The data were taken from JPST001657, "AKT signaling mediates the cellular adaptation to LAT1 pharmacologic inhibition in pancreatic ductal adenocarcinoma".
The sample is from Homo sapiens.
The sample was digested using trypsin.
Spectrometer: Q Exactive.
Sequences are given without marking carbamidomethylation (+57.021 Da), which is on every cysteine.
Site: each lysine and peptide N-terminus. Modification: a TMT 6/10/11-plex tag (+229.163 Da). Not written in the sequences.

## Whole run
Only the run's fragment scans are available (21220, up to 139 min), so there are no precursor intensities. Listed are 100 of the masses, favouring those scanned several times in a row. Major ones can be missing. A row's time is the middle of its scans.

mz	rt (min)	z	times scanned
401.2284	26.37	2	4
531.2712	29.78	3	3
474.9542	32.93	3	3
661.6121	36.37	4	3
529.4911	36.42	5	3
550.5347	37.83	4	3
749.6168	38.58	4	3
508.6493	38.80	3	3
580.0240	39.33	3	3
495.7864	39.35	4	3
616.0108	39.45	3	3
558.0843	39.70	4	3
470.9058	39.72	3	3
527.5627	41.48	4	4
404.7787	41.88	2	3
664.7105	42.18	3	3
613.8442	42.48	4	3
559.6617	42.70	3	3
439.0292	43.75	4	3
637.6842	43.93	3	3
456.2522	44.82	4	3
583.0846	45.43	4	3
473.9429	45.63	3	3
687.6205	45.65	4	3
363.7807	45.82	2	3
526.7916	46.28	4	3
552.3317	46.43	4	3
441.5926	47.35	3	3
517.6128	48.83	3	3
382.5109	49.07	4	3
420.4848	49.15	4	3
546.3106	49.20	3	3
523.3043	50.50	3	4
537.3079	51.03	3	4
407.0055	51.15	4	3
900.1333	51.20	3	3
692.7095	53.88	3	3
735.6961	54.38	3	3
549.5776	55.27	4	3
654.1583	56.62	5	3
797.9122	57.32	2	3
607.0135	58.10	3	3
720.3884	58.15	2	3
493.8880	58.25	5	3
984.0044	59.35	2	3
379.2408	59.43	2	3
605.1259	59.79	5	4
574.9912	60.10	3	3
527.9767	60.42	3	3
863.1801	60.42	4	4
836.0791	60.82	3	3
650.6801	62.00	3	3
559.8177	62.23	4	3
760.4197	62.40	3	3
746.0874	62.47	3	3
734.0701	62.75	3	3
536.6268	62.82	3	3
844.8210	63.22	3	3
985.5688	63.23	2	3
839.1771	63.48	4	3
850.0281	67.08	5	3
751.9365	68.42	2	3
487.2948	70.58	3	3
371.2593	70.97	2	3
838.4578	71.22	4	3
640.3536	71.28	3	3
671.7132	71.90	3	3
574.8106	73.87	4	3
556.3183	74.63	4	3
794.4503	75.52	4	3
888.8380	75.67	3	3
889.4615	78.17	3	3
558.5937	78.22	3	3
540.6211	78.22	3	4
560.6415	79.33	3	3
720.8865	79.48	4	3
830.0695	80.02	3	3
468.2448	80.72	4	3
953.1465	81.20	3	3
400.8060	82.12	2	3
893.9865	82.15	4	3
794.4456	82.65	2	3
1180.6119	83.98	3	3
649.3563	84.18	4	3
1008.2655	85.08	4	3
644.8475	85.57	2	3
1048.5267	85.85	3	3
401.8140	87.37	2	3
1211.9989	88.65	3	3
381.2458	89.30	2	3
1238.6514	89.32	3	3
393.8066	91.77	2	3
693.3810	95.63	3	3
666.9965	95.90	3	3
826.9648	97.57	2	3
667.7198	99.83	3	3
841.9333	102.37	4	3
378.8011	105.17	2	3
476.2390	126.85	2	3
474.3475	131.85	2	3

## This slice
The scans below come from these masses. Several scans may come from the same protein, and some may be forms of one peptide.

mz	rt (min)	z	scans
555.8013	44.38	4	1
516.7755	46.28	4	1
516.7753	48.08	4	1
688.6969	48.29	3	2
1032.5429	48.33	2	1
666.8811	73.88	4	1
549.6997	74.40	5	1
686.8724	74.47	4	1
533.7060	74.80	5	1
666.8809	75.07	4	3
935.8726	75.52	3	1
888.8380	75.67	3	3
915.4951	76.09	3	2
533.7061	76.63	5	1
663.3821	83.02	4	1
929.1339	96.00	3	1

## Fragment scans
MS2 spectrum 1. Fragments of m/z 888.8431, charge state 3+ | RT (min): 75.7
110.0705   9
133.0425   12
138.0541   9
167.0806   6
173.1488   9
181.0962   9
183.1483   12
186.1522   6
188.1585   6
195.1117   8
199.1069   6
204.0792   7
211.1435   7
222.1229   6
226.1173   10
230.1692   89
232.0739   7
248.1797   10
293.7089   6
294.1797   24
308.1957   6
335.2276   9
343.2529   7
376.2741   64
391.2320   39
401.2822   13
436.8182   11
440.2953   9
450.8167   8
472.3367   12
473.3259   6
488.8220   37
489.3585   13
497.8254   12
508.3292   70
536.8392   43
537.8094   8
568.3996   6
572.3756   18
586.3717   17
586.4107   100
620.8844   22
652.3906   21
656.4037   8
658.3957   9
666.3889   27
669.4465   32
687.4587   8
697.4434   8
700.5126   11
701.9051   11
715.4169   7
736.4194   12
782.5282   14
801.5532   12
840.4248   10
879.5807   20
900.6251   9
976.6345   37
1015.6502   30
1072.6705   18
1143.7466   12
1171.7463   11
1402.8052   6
Peak labels: y3 (586.4107) | intact tag (230.1692) | b5++ (508.3292) | y1 (376.2741) | b6++ (536.8392) | y7-H2O (976.6345) | y7-H2O++ (488.8220) | y4-H2O (669.4465) | b5 (1015.6502) | b8++ (666.3889) | y6-H2O (879.5807) | b6 (1072.6705) | b7++ (586.3717) | y5-H2O (782.5282) | y2 (489.3585) | b3++ (401.2822) | b10-H3PO4++ (736.4194) | y2-NH3 (472.3367) | b3 (801.5532) | int. PL-CO (183.1483) | y7++ (497.8254) | immonium C(cam) (133.0425) | a7 (1143.7466) | b2 (700.5126) | b7 (1171.7463) | b9++ (701.9051) | int. TP-H2O (181.0962) | y6-H2O++ (440.2953) | y4-H2O++ (335.2276) | b4 (900.6251) | int. PP (195.1117) | b4++ (450.8167) | y4 (687.4587) | int. PL (211.1435) | int. CA-CO (204.0792) | int. CA (232.0739) | y3-H2O (568.3996) | y3++ (293.7089) | int. TP (199.1069) | int. PPL (308.1957) | b9 (1402.8052)
ID: KLTVN[+0.9840]GVCAS[+79.9663]TPPLTPIK
How sure: fairly high, 90%

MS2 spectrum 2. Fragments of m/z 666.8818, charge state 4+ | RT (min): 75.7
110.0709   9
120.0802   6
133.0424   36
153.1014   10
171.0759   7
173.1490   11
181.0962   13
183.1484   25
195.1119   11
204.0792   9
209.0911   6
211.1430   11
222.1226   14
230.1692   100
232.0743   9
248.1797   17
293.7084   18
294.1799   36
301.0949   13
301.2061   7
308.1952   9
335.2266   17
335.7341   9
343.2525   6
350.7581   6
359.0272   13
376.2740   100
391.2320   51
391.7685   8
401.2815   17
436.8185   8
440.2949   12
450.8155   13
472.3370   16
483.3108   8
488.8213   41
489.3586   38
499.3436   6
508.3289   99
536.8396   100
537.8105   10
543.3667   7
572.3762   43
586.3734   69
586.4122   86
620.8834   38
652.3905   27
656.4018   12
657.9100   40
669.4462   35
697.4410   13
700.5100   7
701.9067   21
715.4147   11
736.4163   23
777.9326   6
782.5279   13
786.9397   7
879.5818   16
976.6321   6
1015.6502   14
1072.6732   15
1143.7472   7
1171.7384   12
Same neutral mass as scan 1, at another charge and at about the same time. A modification may sit on another residue here, which would move the fragments between the two sites. Recurring here: scan 1's b6++, b7, b7++, b9++, y1, y2, y3 and y3++.
Peak labels: intact tag (230.1692) | b6++ (536.8396) | y1 (376.2740) | b5++ (508.3289) | y3 (586.4122) | b7++ (586.3734) | y7-H3PO4++ (488.8213) | y2 (489.3586) | immonium C(cam) (133.0424) | y4-H3PO4 (669.4462) | int. PL-CO (183.1484) | b10-H2O++ (736.4163) | b9++ (701.9067) | y3++ (293.7084) | b3++ (401.2815) | y4-H3PO4++ (335.2266) | y6-H3PO4 (879.5818) | b6 (1072.6732) | b5 (1015.6502) | b4++ (450.8155) | y5-H3PO4 (782.5279) | b7 (1171.7384) | y6-H3PO4++ (440.2949) | int. PP (195.1119) | int. PL (211.1430) | y7++ (537.8105) | int. PPL (308.1952) | int. CA (232.0743) | int. CA-CO (204.0792) | y5-H3PO4++ (391.7685) | b11-H2O++ (786.9397) | b2 (700.5100) | a7 (1143.7472) | y7-H3PO4 (976.6321) | b2++ (350.7581)
ID: KLTVN[+0.9840]GVCASTPPLT[+79.9663]PIK
How sure: fairly high, 90%

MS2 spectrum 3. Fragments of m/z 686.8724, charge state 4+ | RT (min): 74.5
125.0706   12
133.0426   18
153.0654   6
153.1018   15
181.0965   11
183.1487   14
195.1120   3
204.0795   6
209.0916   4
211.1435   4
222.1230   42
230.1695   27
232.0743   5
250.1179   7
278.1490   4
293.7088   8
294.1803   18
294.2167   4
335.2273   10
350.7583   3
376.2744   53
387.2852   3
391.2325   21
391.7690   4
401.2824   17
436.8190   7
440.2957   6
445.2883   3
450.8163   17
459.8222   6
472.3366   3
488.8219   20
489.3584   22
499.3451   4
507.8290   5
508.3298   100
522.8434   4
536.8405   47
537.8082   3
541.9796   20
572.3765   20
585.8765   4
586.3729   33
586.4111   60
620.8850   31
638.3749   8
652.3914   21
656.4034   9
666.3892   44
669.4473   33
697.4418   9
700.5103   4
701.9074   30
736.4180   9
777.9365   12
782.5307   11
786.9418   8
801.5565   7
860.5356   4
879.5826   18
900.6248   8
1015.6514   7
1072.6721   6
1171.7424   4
Compared with scan 1, the neutral mass is about 79.95 Da heavier. Shared peaks include that scan's b7, b7++, b8++, b9++, y1, y2, y3 and y3++. Shifted by that mass, divided by the ion's charge: that scan's y7++ to 537.8082.
Peak labels: b5++ (508.3298) | y3 (586.4111) | y1 (376.2744) | b6++ (536.8405) | b8++ (666.3892) | y4-H3PO4 (669.4473) | b7++ (586.3729) | b9++ (701.9074) | intact tag (230.1695) | y2 (489.3584) | y7-H3PO4++ (488.8219) | immonium C(cam) (133.0426) | y6-H3PO4 (879.5826) | b3++ (401.2824) | b4++ (450.8163) | int. PL-CO (183.1487) | y5-H3PO4 (782.5307) | y4-H3PO4++ (335.2273) | b10-H3PO4++ (736.4180) | b4 (900.6248) | y3++ (293.7088) | b11-H3PO4++ (786.9418) | b3 (801.5565) | b5 (1015.6514) | b6 (1072.6721) | y6-H3PO4++ (440.2957) | int. CA-CO (204.0795) | int. CA (232.0743) | y5-H3PO4++ (391.7690) | b2 (700.5103) | b7 (1171.7424) | int. PL (211.1435) | b1++ (294.2167) | y2-NH3 (472.3366) | b2++ (350.7583) | y7++ (537.8082) | int. PP (195.1120)
ID: KLTVN[+0.9840]GVCAS[+79.9663]TPPLT[+79.9663]PIK
How sure: fairly high, 90%

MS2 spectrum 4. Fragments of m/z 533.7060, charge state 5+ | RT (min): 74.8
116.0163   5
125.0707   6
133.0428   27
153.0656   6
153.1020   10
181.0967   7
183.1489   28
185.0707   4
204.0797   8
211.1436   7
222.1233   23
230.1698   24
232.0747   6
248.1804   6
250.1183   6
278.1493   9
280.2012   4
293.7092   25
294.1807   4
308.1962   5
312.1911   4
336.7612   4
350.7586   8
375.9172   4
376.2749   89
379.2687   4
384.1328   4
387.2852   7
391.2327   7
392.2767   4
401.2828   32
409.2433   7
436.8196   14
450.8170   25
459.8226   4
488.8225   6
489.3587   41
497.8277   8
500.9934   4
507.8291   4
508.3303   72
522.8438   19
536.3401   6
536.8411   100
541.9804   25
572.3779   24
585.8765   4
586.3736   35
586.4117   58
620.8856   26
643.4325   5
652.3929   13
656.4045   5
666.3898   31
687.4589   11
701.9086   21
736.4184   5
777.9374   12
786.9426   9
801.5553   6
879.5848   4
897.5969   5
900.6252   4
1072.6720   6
The same neutral mass as scan 2, at another charge. A modification may sit on another residue here, which would move the fragments between the two sites. Shared peaks include scan 2's b6, b6++, b7++, b9++, y1, y2, y3 and y3++.
Peak labels: b6++ (536.8411) | y1 (376.2749) | b5++ (508.3303) | y3 (586.4117) | y2 (489.3587) | b7++ (586.3736) | b3++ (401.2828) | b8++ (666.3898) | int. PL-CO (183.1489) | immonium C(cam) (133.0428) | b4++ (450.8170) | y3++ (293.7092) | intact tag (230.1698) | b9++ (701.9086) | y4 (687.4589) | b11-H3PO4++ (786.9426) | b2++ (350.7586) | y7++ (497.8277) | int. CA-CO (204.0797) | int. PL (211.1436) | int. TPPL (409.2433) | b3 (801.5553) | int. CA (232.0747) | y7-H2O++ (488.8225) | b6 (1072.6720) | int. PPL (308.1962) | y6 (897.5969) | b10-H3PO4++ (736.4184) | int. PLT (312.1911) | b4 (900.6252) | int. PLT-H2O (294.1807) | b3-H2O++ (392.2767) | y6-H2O (879.5848)
ID: KLTVN[+0.9840]GVCAS[+79.9663]TPPLTPIK
How sure: fairly high, 90%

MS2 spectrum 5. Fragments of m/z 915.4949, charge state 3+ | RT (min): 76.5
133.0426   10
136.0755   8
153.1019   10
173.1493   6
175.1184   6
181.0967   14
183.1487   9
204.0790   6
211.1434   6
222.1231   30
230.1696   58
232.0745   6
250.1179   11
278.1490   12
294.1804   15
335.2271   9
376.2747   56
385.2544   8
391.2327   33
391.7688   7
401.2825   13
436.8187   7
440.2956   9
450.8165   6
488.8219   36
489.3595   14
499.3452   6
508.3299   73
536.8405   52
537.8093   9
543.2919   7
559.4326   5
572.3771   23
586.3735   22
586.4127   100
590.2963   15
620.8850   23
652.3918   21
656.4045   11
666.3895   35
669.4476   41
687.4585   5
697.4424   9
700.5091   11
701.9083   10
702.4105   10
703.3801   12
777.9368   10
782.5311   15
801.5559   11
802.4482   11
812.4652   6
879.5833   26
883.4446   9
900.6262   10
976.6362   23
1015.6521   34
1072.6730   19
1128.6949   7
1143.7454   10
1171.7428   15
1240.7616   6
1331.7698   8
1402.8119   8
The same neutral mass as scan 3, in a different charge state, but 2 min later. A modification may sit on another residue here, which would move the fragments between the two sites. The peaks in common include that scan's b6++, b7, b7++, b8++, b9++, y1, y2 and y3.
Peak labels: y3 (586.4127) | b5++ (508.3299) | intact tag (230.1696) | y1 (376.2747) | b6++ (536.8405) | y4-H2O (669.4476) | y7-H2O++ (488.8219) | b8++ (666.3895) | b5 (1015.6521) | y6-H2O (879.5833) | y7-H2O (976.6362) | b7++ (586.3735) | b6 (1072.6730) | b7 (1171.7428) | y5-H2O (782.5311) | y2 (489.3595) | b3++ (401.2825) | b3 (801.5559) | b2 (700.5091) | immonium C(cam) (133.0426) | b9++ 13C (702.4105) | b9++ (701.9083) | b4 (900.6262) | a7 (1143.7454) | y6-H2O++ (440.2956) | int. PL-CO (183.1487) | y4-H2O++ (335.2271) | b8 (1331.7698) | b9 (1402.8119) | y5-H2O++ (391.7688) | int. CA (232.0745) | b4++ (450.8165) | int. PL (211.1434) | int. CA-CO (204.0790) | a1 (559.4326) | y4 (687.4585)
ID: KLTVN[+0.9840]GVCAS[+79.9663]T[+79.9663]PPLTPIK
How sure: medium, 80%

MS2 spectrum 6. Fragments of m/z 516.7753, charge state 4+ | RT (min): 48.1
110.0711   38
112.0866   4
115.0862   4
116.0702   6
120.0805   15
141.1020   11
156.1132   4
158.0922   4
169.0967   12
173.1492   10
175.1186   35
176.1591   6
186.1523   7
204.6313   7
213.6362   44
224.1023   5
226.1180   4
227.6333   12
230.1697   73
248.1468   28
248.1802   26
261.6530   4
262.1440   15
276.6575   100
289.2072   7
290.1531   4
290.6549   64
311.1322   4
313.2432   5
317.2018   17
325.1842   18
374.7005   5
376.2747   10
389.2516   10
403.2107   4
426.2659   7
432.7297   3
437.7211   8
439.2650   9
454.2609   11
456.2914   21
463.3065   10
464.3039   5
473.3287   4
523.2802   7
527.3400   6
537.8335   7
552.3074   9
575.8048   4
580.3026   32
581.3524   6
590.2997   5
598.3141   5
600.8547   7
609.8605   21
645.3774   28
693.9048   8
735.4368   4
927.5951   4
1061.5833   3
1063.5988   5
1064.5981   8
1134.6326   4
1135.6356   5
Peak labels: intact tag (230.1697) | b4-H3PO4++ (290.6549) | immonium H (110.0711) | y1 (175.1186) | b4-H3PO4 (580.3026) | y10++ (645.3774) | y9++ (609.8605) | y4 (456.2914) | b1 (317.2018) | immonium F (120.0805) | b3-H3PO4++ (262.1440) | int. PA (169.0967) | b2++ (227.6333) | b2 (454.2609) | int. PA-CO (141.1020) | y4-NH3 (439.2650) | y11++ (693.9048) | y9-H2O++ (600.8547) | y7++ (537.8335) | a2 (426.2659) | a1 (289.2072) | b3-H3PO4 (523.2802) | y8++ (581.3524) | b6-H3PO4++ (374.7005) | y6++ (464.3039) | y1-NH3 (158.0922) | y6 (927.5951) | b7-H3PO4++ (403.2107) | immonium R-NH3 (112.0866) | int. GPA (226.1180) | b3++ (311.1322)
ID: SHS[+79.9663]GPAGSFNKPAIR
How sure: high, 99%

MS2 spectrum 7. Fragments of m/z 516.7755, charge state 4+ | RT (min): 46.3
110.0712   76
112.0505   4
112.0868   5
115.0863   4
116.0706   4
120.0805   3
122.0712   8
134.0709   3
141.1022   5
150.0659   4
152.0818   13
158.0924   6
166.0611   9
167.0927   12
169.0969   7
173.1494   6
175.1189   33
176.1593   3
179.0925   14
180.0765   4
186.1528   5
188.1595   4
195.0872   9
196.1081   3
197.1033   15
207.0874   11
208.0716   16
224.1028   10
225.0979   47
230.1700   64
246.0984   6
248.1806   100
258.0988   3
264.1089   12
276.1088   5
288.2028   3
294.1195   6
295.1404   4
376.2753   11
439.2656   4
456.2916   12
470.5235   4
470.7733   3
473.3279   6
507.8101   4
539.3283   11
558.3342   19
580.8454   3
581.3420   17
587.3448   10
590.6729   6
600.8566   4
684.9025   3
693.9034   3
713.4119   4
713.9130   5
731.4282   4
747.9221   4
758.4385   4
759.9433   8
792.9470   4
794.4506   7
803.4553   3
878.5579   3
Peak labels: immonium H (110.0712) | intact tag (230.1700) | y1 (175.1189) | y4 (456.2916) | y1-NH3 (158.0924) | y12-H3PO4++ 13C (713.9130) | immonium R-NH3 (112.0868) | y12-H3PO4++ (713.4119) | y9-H3PO4++ (600.8566) | y4-NH3 (439.2656) | immonium F (120.0805) | y11-H3PO4++ (684.9025) | y2 (288.2028)
ID: SHSGPAGS[+79.9663]FNKPAIR
How sure: medium, 65%
Runners-up: S[+79.9663]HSGPAGSFNKPAIR (very low, 15%); SHS[+79.9663]GPAGSFNKPAIR (very low, 10%)
Same sequence; the site is what is uncertain.

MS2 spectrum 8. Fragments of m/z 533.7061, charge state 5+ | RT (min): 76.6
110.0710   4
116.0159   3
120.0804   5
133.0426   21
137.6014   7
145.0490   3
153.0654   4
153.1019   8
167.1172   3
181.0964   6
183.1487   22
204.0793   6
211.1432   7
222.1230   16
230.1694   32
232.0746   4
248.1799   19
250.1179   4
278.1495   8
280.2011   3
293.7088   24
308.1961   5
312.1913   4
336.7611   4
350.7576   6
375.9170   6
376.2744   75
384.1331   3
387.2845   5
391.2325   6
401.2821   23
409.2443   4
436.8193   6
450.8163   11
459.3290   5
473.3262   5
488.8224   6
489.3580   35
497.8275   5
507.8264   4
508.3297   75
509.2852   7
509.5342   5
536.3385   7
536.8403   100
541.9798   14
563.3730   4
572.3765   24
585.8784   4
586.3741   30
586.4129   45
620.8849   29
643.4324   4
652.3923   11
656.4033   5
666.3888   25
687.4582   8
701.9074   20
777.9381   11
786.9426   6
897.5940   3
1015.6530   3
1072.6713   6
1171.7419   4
The same precursor as scan 4, but 2 min later. Recurring here: that scan's b9++, y1, y2, y3, y3++, y4, y6 and y7++.
Peak labels: b6++ (536.8403) | y1 (376.2744) | b5++ (508.3297) | y3 (586.4129) | y2 (489.3580) | intact tag (230.1694) | b7++ (586.3741) | b8++ (666.3888) | y3++ (293.7088) | b3++ (401.2821) | int. PL-CO (183.1487) | immonium C(cam) (133.0426) | b9++ (701.9074) | b4++ (450.8163) | y4 (687.4582) | int. PL (211.1432) | b11-H3PO4++ (786.9426) | int. CA-CO (204.0793) | y7-H2O++ (488.8224) | b2++ (350.7576) | b6 (1072.6713) | y7++ (497.8275) | int. PPL (308.1961) | int. TPPL (409.2443) | int. PLT (312.1913) | int. CA (232.0746) | b7 (1171.7419) | y6 (897.5940) | b5 (1015.6530)
ID: KLTVN[+0.9840]GVCAS[+79.9663]TPPLTPIK
How sure: fairly high, 90%

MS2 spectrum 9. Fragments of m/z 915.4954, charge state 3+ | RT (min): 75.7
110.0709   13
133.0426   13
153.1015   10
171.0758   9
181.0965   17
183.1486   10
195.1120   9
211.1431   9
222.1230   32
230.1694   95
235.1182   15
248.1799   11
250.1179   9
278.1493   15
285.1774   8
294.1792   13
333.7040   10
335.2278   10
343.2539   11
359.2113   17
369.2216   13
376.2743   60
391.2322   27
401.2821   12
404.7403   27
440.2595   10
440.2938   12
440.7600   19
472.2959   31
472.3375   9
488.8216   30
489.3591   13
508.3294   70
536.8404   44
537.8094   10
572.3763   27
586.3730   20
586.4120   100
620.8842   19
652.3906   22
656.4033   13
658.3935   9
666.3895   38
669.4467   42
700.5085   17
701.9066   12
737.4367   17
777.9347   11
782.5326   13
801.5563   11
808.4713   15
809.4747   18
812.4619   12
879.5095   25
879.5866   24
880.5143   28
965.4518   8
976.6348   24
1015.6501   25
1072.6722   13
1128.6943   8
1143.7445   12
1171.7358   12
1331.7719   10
The same neutral mass as scan 3, in a different charge state. Shared peaks include scan 3's b7, b7++, b8++, b9++, y1, y2, y3 and y7++.
Peak labels: y3 (586.4120) | intact tag (230.1694) | b5++ (508.3294) | y1 (376.2743) | b6++ (536.8404) | y4-H3PO4 (669.4467) | b8++ (666.3895) | y7-H3PO4++ (488.8216) | y5 (880.5143) | b5 (1015.6501) | y6-H3PO4 (879.5866) | y7-H3PO4 (976.6348) | b7++ (586.3730) | y5++ (440.7600) | b2 (700.5085) | y2 (489.3591) | y5-H3PO4 (782.5326) | immonium C(cam) (133.0426) | b6 (1072.6722) | y6-H3PO4++ (440.2938) | b3++ (401.2821) | b9++ (701.9066) | a7 (1143.7445) | b7 (1171.7358) | b3 (801.5563) | int. PL-CO (183.1486) | y4-H3PO4++ (335.2278) | y7++ (537.8094) | b8 (1331.7719) | int. PL (211.1431) | int. PP (195.1120)
ID: KLTVN[+0.9840]GVCAS[+79.9663]TPPLT[+79.9663]PIK
How sure: fairly high, 90%

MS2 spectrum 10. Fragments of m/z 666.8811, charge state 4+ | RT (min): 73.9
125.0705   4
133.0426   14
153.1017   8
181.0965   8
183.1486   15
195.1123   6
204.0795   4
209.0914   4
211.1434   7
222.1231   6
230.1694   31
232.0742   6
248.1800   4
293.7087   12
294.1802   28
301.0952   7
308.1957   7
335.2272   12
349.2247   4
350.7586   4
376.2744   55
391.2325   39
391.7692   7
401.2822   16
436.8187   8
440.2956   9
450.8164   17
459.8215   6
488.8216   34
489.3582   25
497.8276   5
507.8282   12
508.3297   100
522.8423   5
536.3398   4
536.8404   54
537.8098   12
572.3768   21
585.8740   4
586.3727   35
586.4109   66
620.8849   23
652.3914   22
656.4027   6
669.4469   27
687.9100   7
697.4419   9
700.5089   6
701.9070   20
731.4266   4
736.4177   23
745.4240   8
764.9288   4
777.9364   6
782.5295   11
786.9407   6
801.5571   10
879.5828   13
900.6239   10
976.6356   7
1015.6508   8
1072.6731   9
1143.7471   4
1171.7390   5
The same neutral mass as scan 8, at another charge, but 3 min earlier. Recurring here: that scan's b7, b7++, b9++, y1, y2, y3, y3++ and y7++.
Peak labels: b5++ (508.3297) | y3 (586.4109) | y1 (376.2744) | b6++ (536.8404) | b7++ (586.3727) | y7-H2O++ (488.8216) | intact tag (230.1694) | y4-H2O (669.4469) | y2 (489.3582) | b10-H3PO4++ (736.4177) | b9++ (701.9070) | b4++ (450.8164) | b3++ (401.2822) | int. PL-CO (183.1486) | immonium C(cam) (133.0426) | y6-H2O (879.5828) | y4-H2O++ (335.2272) | y3++ (293.7087) | y5-H2O (782.5295) | b4 (900.6239) | b3 (801.5571) | y6-H2O++ (440.2956) | b6 (1072.6731) | b5 (1015.6508) | y5-H2O++ (391.7692) | int. PL (211.1434) | y7-H2O (976.6356) | int. PPL (308.1957) | int. CA (232.0742) | int. PP (195.1123) | b2 (700.5089) | b11-H3PO4++ (786.9407) | b7 (1171.7390) | y7++ (497.8276) | int. CA-CO (204.0795) | a7 (1143.7471) | b2++ (350.7586)
ID: KLTVN[+0.9840]GVCAS[+79.9663]TPPLTPIK
How sure: fairly high, 90%

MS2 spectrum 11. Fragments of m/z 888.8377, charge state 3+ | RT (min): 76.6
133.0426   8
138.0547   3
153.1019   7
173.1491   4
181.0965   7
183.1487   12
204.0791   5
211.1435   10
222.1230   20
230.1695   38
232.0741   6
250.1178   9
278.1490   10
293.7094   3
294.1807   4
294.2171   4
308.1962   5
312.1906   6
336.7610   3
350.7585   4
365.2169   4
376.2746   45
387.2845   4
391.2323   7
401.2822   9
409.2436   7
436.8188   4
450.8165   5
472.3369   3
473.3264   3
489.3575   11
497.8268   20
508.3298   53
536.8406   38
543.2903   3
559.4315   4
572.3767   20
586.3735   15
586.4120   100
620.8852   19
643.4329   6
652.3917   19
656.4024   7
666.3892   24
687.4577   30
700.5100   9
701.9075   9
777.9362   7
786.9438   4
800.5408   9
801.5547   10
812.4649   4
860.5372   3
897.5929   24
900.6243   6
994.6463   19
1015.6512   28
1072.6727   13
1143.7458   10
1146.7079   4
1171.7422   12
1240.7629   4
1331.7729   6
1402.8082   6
Same neutral mass as scan 4, at another charge, but 2 min later. Recurring here: that scan's b9++, y1, y2, y3, y3++, y4, y6 and y7++.
Peak labels: y3 (586.4120) | b5++ (508.3298) | y1 (376.2746) | b6++ (536.8406) | intact tag (230.1695) | y4 (687.4577) | b5 (1015.6512) | b8++ (666.3892) | y6 (897.5929) | y7++ (497.8268) | y7 (994.6463) | b7++ (586.3735) | b6 (1072.6727) | b7 (1171.7422) | int. PL-CO (183.1487) | y2 (489.3575) | b3 (801.5547) | a7 (1143.7458) | int. PL (211.1435) | b3++ (401.2822) | b9++ (701.9075) | y5 (800.5408) | b2 (700.5100) | immonium C(cam) (133.0426) | int. TPPL (409.2436) | int. PLT (312.1906) | b8 (1331.7729) | b9 (1402.8082) | b4 (900.6243) | int. CA (232.0741) | int. PPL (308.1962) | b4++ (450.8165) | int. CA-CO (204.0791) | b2++ (350.7585) | b1++ (294.2171) | a1 (559.4315) | int. PLT-H2O (294.1807) | b11-H3PO4++ (786.9438) | y3++ (293.7094) | y2-NH3 (472.3369)
ID: KLTVN[+0.9840]GVCAS[+79.9663]TPPLTPIK
How sure: fairly high, 90%

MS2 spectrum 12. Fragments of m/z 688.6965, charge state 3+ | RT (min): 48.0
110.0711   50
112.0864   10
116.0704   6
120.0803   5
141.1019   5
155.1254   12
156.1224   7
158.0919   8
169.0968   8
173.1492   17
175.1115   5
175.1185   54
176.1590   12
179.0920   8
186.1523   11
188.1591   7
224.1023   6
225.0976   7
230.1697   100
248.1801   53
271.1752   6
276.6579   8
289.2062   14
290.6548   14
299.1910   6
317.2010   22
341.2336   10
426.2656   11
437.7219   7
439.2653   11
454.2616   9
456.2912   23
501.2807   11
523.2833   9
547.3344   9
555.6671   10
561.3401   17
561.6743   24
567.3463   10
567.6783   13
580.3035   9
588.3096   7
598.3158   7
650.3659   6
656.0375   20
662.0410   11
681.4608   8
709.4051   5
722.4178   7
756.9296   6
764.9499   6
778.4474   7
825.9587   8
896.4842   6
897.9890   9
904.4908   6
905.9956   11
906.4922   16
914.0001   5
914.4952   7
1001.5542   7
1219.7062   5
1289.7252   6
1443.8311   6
The same neutral mass as scan 6, at another charge and at about the same time. Shared peaks include scan 6's b1, b2, y1 and y4.
Peak labels: intact tag (230.1697) | y1 (175.1185) | immonium H (110.0711) | y4 (456.2912) | b1 (317.2010) | precursor-H3PO4+++ (656.0375) | b4-H3PO4++ (290.6548) | a1 (289.2062) | y4-NH3 (439.2653) | a2 (426.2656) | immonium R-NH3 (112.0864) | b4-H3PO4 (580.3035) | b3-H3PO4 (523.2833) | b2 (454.2616) | y1-NH3 (158.0919) | y12++ (722.4178) | y2-NH3 (271.1752) | y12 (1443.8311) | b14-H3PO4++ (896.4842) | y13-H3PO4++ (756.9296) | immonium F (120.0803)
ID: SHS[+79.9663]GPAGSFNKPAIR
How sure: fairly high, 90%

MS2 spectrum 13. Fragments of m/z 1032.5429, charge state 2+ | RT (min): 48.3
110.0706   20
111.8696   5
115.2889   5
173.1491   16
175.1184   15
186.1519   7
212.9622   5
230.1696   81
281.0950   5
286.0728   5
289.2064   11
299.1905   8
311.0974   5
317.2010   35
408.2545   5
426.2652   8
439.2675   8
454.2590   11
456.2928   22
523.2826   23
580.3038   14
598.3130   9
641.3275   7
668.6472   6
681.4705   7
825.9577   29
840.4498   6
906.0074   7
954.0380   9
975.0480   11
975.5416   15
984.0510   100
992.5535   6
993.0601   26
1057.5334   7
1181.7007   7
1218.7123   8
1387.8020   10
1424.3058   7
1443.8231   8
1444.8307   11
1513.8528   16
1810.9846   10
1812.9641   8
Same neutral mass as scan 6, at another charge and at about the same time. Shared peaks include scan 6's b1, b2, y1 and y4.
Peak labels: intact tag (230.1696) | b1 (317.2010) | b3-H3PO4 (523.2826) | y4 (456.2928) | immonium H (110.0706) | y1 (175.1184) | b4-H3PO4 (580.3038) | a1 (289.2064) | y12 13C (1444.8307) | b2 (454.2590) | y12 (1443.8231) | y4-NH3 (439.2675) | a2 (426.2652) | y9 (1218.7123)
ID: SHS[+79.9663]GPAGSFNKPAIR
How sure: high, 98%

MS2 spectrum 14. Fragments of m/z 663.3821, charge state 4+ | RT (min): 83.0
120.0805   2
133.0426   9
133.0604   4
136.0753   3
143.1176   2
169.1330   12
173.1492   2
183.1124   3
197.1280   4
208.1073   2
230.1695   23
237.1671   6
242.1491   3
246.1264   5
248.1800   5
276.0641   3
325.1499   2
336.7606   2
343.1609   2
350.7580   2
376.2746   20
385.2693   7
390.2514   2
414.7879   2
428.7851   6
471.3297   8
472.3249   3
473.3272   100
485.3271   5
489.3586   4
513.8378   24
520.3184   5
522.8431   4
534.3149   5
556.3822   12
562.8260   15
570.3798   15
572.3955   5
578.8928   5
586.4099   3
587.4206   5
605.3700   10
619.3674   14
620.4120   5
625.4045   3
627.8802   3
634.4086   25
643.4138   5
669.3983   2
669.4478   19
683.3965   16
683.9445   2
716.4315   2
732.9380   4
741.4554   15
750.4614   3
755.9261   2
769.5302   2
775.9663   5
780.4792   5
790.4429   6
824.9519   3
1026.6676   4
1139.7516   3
Peak labels: y2 (473.3272) | b8-H3PO4++ (634.4086) | b6-H3PO4++ (513.8378) | intact tag (230.1695) | y1 (376.2746) | y4 (669.4478) | b8++ (683.3965) | b7-H3PO4++ (570.3798) | b10-H3PO4++ (741.4554) | b6++ (562.8260) | b7++ (619.3674) | int. PV-CO (169.1330) | immonium C(cam) (133.0426) | b3-H3PO4++ (385.2693) | y2++ (237.1671) | b4-H3PO4++ (428.7851) | b10++ (790.4429) | b5-H3PO4++ (485.3271) | b1 (587.4206) | b5++ (534.3149) | y3 (572.3955) | y5-NH3 (780.4792) | b9++ (732.9380) | int. PV (197.1280) | b6-H3PO4 (1026.6676) | b7-H3PO4 (1139.7516) | int. DC (276.0641) | int. IQ (242.1491) | b3-H3PO4 (769.5302) | b9-H3PO4++ (683.9445) | int. QVD (343.1609) | b2++ (350.7580)
ID: KLS[+79.9663]SIGIQVDCIQPVPK picked at isotope +1
How sure: fairly high, 95%

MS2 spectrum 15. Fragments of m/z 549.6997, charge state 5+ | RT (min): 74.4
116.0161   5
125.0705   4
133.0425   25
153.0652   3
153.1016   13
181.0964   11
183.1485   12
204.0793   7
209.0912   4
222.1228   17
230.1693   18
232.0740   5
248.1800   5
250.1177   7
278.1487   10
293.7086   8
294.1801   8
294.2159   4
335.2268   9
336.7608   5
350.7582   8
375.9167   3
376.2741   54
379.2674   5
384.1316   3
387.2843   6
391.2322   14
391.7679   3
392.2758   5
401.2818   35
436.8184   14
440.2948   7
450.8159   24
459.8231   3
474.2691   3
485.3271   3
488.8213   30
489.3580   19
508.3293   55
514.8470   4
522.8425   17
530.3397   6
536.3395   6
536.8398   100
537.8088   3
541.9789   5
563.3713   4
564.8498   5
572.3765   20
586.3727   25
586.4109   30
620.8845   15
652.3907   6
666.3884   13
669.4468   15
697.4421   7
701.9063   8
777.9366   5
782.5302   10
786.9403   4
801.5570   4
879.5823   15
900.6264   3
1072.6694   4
The same neutral mass as scan 3, in a different charge state and at about the same time. Shared peaks include scan 3's b7++, b8++, b9++, y1, y2, y3, y3++ and y7++.
Peak labels: b6++ (536.8398) | b5++ (508.3293) | y1 (376.2741) | b3++ (401.2818) | y7-H3PO4++ (488.8213) | y3 (586.4109) | b7++ (586.3727) | immonium C(cam) (133.0425) | b4++ (450.8159) | y2 (489.3580) | intact tag (230.1693) | y4-H3PO4 (669.4468) | y6-H3PO4 (879.5823) | b8++ (666.3884) | y5-H3PO4 (782.5302) | y4-H3PO4++ (335.2268) | b9++ (701.9063) | b2++ (350.7582) | y3++ (293.7086) | int. CA-CO (204.0793) | y6-H3PO4++ (440.2948) | int. CA (232.0740) | b3-H2O++ (392.2758) | b11-H3PO4++ (786.9403) | b6 (1072.6694) | b1++ (294.2159) | b3 (801.5570) | b4 (900.6264) | y7++ (537.8088) | y5-H3PO4++ (391.7679)
ID: KLTVN[+0.9840]GVCAS[+79.9663]TPPLT[+79.9663]PIK
How sure: fairly high, 90%

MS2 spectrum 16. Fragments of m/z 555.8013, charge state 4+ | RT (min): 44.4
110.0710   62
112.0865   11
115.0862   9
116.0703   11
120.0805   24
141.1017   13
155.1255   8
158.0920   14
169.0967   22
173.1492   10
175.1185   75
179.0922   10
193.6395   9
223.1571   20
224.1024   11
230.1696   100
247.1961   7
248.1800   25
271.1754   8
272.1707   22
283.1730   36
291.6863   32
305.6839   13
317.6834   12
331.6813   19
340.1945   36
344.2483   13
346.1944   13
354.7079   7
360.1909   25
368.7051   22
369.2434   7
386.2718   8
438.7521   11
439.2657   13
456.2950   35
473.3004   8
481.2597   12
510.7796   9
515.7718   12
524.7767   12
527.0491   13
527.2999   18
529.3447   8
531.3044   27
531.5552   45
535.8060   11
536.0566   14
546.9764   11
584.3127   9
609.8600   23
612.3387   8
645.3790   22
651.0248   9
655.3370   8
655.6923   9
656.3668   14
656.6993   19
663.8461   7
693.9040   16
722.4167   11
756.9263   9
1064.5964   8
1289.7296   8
Against scan 6, this peptide measures about 156.10 Da heavier. The peaks in common include that scan's y1, y4, y9++, y10++ and y11++. Shifted by that mass, divided by the ion's charge: that scan's b1 to 473.3004 (b2 here), b2++ to 305.6839 (b3++ here).
Peak labels: intact tag (230.1696) | y1 (175.1185) | immonium H (110.0710) | precursor-H3PO4++++ 13C (531.5552) | b4-H3PO4++ (340.1945) | y4 (456.2950) | precursor-H3PO4++++ (531.3044) | immonium F (120.0805) | y9++ (609.8600) | b5-H3PO4++ (368.7051) | y10++ (645.3790) | int. PA (169.0967) | y11++ (693.9040) | y1-NH3 (158.0920) | y4-NH3 (439.2657) | b3++ (305.6839) | int. PA-CO (141.1017) | b8-H3PO4++ (481.2597) | b9-H3PO4++ (524.7767) | y12++ (722.4167) | immonium R-NH3 (112.0865) | y13-H3PO4++ (756.9263) | b1++ (193.6395) | b2 (473.3004) | y2-NH3 (271.1754) | b11-H3PO4++ (655.3370) | b1 (386.2718)
ID: RSHS[+79.9663]GPAGSFNKPAIR
How sure: high, 99%

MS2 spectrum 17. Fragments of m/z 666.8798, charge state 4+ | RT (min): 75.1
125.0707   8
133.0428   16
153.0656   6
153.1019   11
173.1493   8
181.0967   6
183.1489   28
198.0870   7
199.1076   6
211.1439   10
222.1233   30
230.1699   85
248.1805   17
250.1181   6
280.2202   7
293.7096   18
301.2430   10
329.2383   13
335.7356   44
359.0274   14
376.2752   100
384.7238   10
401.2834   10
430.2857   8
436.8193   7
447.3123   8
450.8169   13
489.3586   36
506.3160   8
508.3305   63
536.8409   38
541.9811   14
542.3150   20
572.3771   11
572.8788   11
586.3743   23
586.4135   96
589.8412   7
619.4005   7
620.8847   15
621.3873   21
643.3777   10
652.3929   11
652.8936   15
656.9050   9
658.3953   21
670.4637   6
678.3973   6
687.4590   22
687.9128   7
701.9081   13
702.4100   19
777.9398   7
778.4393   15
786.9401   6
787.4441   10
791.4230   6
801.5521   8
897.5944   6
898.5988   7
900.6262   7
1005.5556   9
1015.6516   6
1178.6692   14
Same neutral mass as scan 11, in a different charge state, but 2 min earlier. A modification may sit on another residue here, which would move the fragments between the two sites. The peaks in common include that scan's b7++, b9++, y1, y2, y3, y3++, y4 and y6.
Peak labels: y1 (376.2752) | y3 (586.4135) | intact tag (230.1699) | b5++ (508.3305) | b6++ (536.8409) | y2 (489.3586) | int. PL-CO (183.1489) | b7++ (586.3743) | y4 (687.4590) | b9++ 13C (702.4100) | y3++ (293.7096) | immonium C(cam) (133.0428) | b4++ (450.8169) | b9++ (701.9081) | b3++ (401.2834) | b11-H3PO4++ 13C (787.4441) | int. PL (211.1439) | b3 (801.5521) | y6 13C (898.5988) | b4 (900.6262) | y6 (897.5944) | int. TP-H2O (181.0967) | b11-H3PO4++ (786.9401) | b5 (1015.6516) | int. TP (199.1076)
ID: KLTVN[+0.9840]GVCAST[+79.9663]PPLTPIK
How sure: medium, 80%

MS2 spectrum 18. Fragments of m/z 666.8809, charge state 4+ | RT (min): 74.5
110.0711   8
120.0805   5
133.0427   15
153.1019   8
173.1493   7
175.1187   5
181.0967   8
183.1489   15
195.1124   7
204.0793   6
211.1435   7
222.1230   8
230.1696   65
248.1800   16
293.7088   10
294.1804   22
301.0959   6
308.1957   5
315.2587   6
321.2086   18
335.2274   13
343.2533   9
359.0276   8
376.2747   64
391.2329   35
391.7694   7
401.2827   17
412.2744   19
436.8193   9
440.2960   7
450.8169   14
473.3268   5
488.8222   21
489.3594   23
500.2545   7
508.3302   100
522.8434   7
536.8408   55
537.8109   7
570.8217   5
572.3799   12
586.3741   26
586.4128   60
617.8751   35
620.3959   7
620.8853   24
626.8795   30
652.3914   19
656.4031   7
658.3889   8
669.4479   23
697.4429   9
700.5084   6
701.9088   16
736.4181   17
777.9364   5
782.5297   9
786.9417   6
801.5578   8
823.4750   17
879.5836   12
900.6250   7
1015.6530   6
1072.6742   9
Same neutral mass as scan 8, in a different charge state, but 2 min earlier. A modification may sit on another residue here, which would move the fragments between the two sites. Recurring here: scan 8's b6, b6++, b7++, b9++, y1, y2, y3 and y3++.
Peak labels: b5++ (508.3302) | intact tag (230.1696) | y1 (376.2747) | y3 (586.4128) | b6++ (536.8408) | b7++ (586.3741) | y2 (489.3594) | y4-H3PO4 (669.4479) | y7-H3PO4++ (488.8222) | b10-H2O++ (736.4181) | b3++ (401.2827) | b9++ (701.9088) | int. PL-CO (183.1489) | immonium C(cam) (133.0427) | b4++ (450.8169) | y4-H3PO4++ (335.2274) | y6-H3PO4 (879.5836) | y3++ (293.7088) | b6 (1072.6742) | y5-H3PO4 (782.5297) | b3 (801.5578) | y6-H3PO4++ (440.2960) | y7++ (537.8109) | b4 (900.6250) | int. PL (211.1435) | y5-H3PO4++ (391.7694) | int. PP (195.1124) | b5 (1015.6530) | b11-H2O++ (786.9417) | b2 (700.5084) | int. PPL (308.1957)
ID: KLTVN[+0.9840]GVCASTPPLT[+79.9663]PIK
How sure: fairly high, 90%

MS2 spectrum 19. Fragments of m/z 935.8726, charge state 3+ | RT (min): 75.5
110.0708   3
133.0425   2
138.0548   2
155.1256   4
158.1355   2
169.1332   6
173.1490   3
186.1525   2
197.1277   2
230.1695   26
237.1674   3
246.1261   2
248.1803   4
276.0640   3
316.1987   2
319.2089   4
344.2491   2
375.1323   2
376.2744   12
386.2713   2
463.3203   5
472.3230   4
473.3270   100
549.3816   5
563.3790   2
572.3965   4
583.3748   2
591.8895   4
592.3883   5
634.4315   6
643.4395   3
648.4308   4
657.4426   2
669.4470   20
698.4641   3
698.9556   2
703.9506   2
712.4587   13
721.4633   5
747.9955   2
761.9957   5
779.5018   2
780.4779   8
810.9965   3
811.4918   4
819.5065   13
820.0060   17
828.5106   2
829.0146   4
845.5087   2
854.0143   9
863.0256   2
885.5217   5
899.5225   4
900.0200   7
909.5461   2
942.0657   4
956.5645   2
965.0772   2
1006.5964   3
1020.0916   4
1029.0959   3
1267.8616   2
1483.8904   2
Peak labels: y2 (473.3270) | intact tag (230.1695) | y4 (669.4470) | b11-H3PO4++ 13C (820.0060) | b11-H3PO4++ (819.5065) | b9-H3PO4++ (712.4587) | y1 (376.2744) | y5-NH3 (780.4779) | b12-H3PO4++ 13C (900.0200) | int. PV-CO (169.1332) | b4-H3PO4++ (463.3203) | b10-H3PO4++ (761.9957) | b7-H3PO4++ 13C (592.3883) | b8-H3PO4++ (648.4308) | b12-H3PO4++ (899.5225) | y3 (572.3965) | b7-H3PO4++ (591.8895) | b14-H3PO4++ (1020.0916) | int. DC (276.0640) | y2++ (237.1674) | int. PV (197.1277) | immonium C(cam) (133.0425) | b1 (386.2713) | b6-H3PO4++ (563.3790) | int. VDC (375.1323)
ID: RKLS[+79.9663]SIGIQVDCIQPVPK
How sure: medium, 70%
Runners-up: RKLSS[+79.9663]IGIQVDCIQPVPK (very low, 25%)
Same sequence; the site is what is uncertain.

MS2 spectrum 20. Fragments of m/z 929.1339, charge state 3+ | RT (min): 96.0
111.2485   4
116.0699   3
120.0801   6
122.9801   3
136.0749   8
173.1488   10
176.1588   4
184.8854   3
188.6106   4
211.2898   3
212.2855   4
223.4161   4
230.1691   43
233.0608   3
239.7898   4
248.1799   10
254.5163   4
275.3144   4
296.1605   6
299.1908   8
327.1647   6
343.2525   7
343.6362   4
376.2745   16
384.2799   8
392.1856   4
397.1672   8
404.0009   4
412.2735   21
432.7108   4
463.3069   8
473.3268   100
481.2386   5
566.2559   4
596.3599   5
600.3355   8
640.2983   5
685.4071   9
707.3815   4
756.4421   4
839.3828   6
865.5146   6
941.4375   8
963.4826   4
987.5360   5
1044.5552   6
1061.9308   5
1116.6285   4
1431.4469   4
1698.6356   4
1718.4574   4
Peak labels: y2 (473.3268) | intact tag (230.1691) | b2-H3PO4 (412.2735) | y1 (376.2745) | y4 (685.4071) | immonium Y (136.0749) | b1 (397.1672) | b5-H2O (839.3828) | immonium F (120.0801) | int. PPT (296.1605) | b8-H3PO4 (1044.5552) | int. PTQ (327.1647) | b7-H3PO4 (987.5360) | b4-H3PO4 (596.3599) | y11++ (707.3815) | y5 (756.4421)
ID: S[+79.9663]LPSYLN[+0.9840]GVMPPTQSFAPDPK
How sure: fairly high, 90%

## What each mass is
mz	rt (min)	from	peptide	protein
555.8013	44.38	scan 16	RSHS[+79.9663]GPAGSFNKPAIR	ERRFI1
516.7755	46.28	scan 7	SHSGPAGS[+79.9663]FNKPAIR (site uncertain)	ERRFI1
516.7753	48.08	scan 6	SHS[+79.9663]GPAGSFNKPAIR	ERRFI1
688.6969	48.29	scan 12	SHS[+79.9663]GPAGSFNKPAIR	ERRFI1
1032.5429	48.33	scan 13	SHS[+79.9663]GPAGSFNKPAIR	ERRFI1
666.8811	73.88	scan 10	KLTVN[+0.9840]GVCAS[+79.9663]TPPLTPIK	ERRFI1
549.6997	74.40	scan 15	KLTVN[+0.9840]GVCAS[+79.9663]TPPLT[+79.9663]PIK	ERRFI1
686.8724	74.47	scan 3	KLTVN[+0.9840]GVCAS[+79.9663]TPPLT[+79.9663]PIK	ERRFI1
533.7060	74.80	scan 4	KLTVN[+0.9840]GVCAS[+79.9663]TPPLTPIK	ERRFI1
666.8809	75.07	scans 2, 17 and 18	KLTVN[+0.9840]GVCASTPPLT[+79.9663]PIK	ERRFI1
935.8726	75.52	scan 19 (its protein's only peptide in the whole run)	RKLS[+79.9663]SIGIQVDCIQPVPK (site uncertain)	DLGAP4 (rests on one peptide)
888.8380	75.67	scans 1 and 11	KLTVN[+0.9840]GVCAS[+79.9663]TPPLTPIK	ERRFI1
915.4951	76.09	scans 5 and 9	KLTVN[+0.9840]GVCAS[+79.9663]TPPLT[+79.9663]PIK	ERRFI1
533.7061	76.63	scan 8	KLTVN[+0.9840]GVCAS[+79.9663]TPPLTPIK	ERRFI1
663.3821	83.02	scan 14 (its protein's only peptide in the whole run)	KLS[+79.9663]SIGIQVDCIQPVPK picked at isotope +1	DLGAP4 (rests on one peptide)
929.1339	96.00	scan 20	S[+79.9663]LPSYLN[+0.9840]GVMPPTQSFAPDPK	ERRFI1

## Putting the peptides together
- Scans 1, 2, 3, 4, 6, 7, 8, 9, 10, 11, 12, 13, 15, 16, 18 and 20: 4 peptides of ERBB receptor feedback inhibitor 1 (ERRFI1, Q9UJM3). These scans cover residues 117-134, 248-263 and 337-357 of its 462 residues. Scans 5 and 17 may belong here too.
- Scans 14 and 19: 2 peptides of Disks large-associated protein 4 (DLGAP4, Q9Y2H0). These scans cover residues 662-679 of its 992 residues.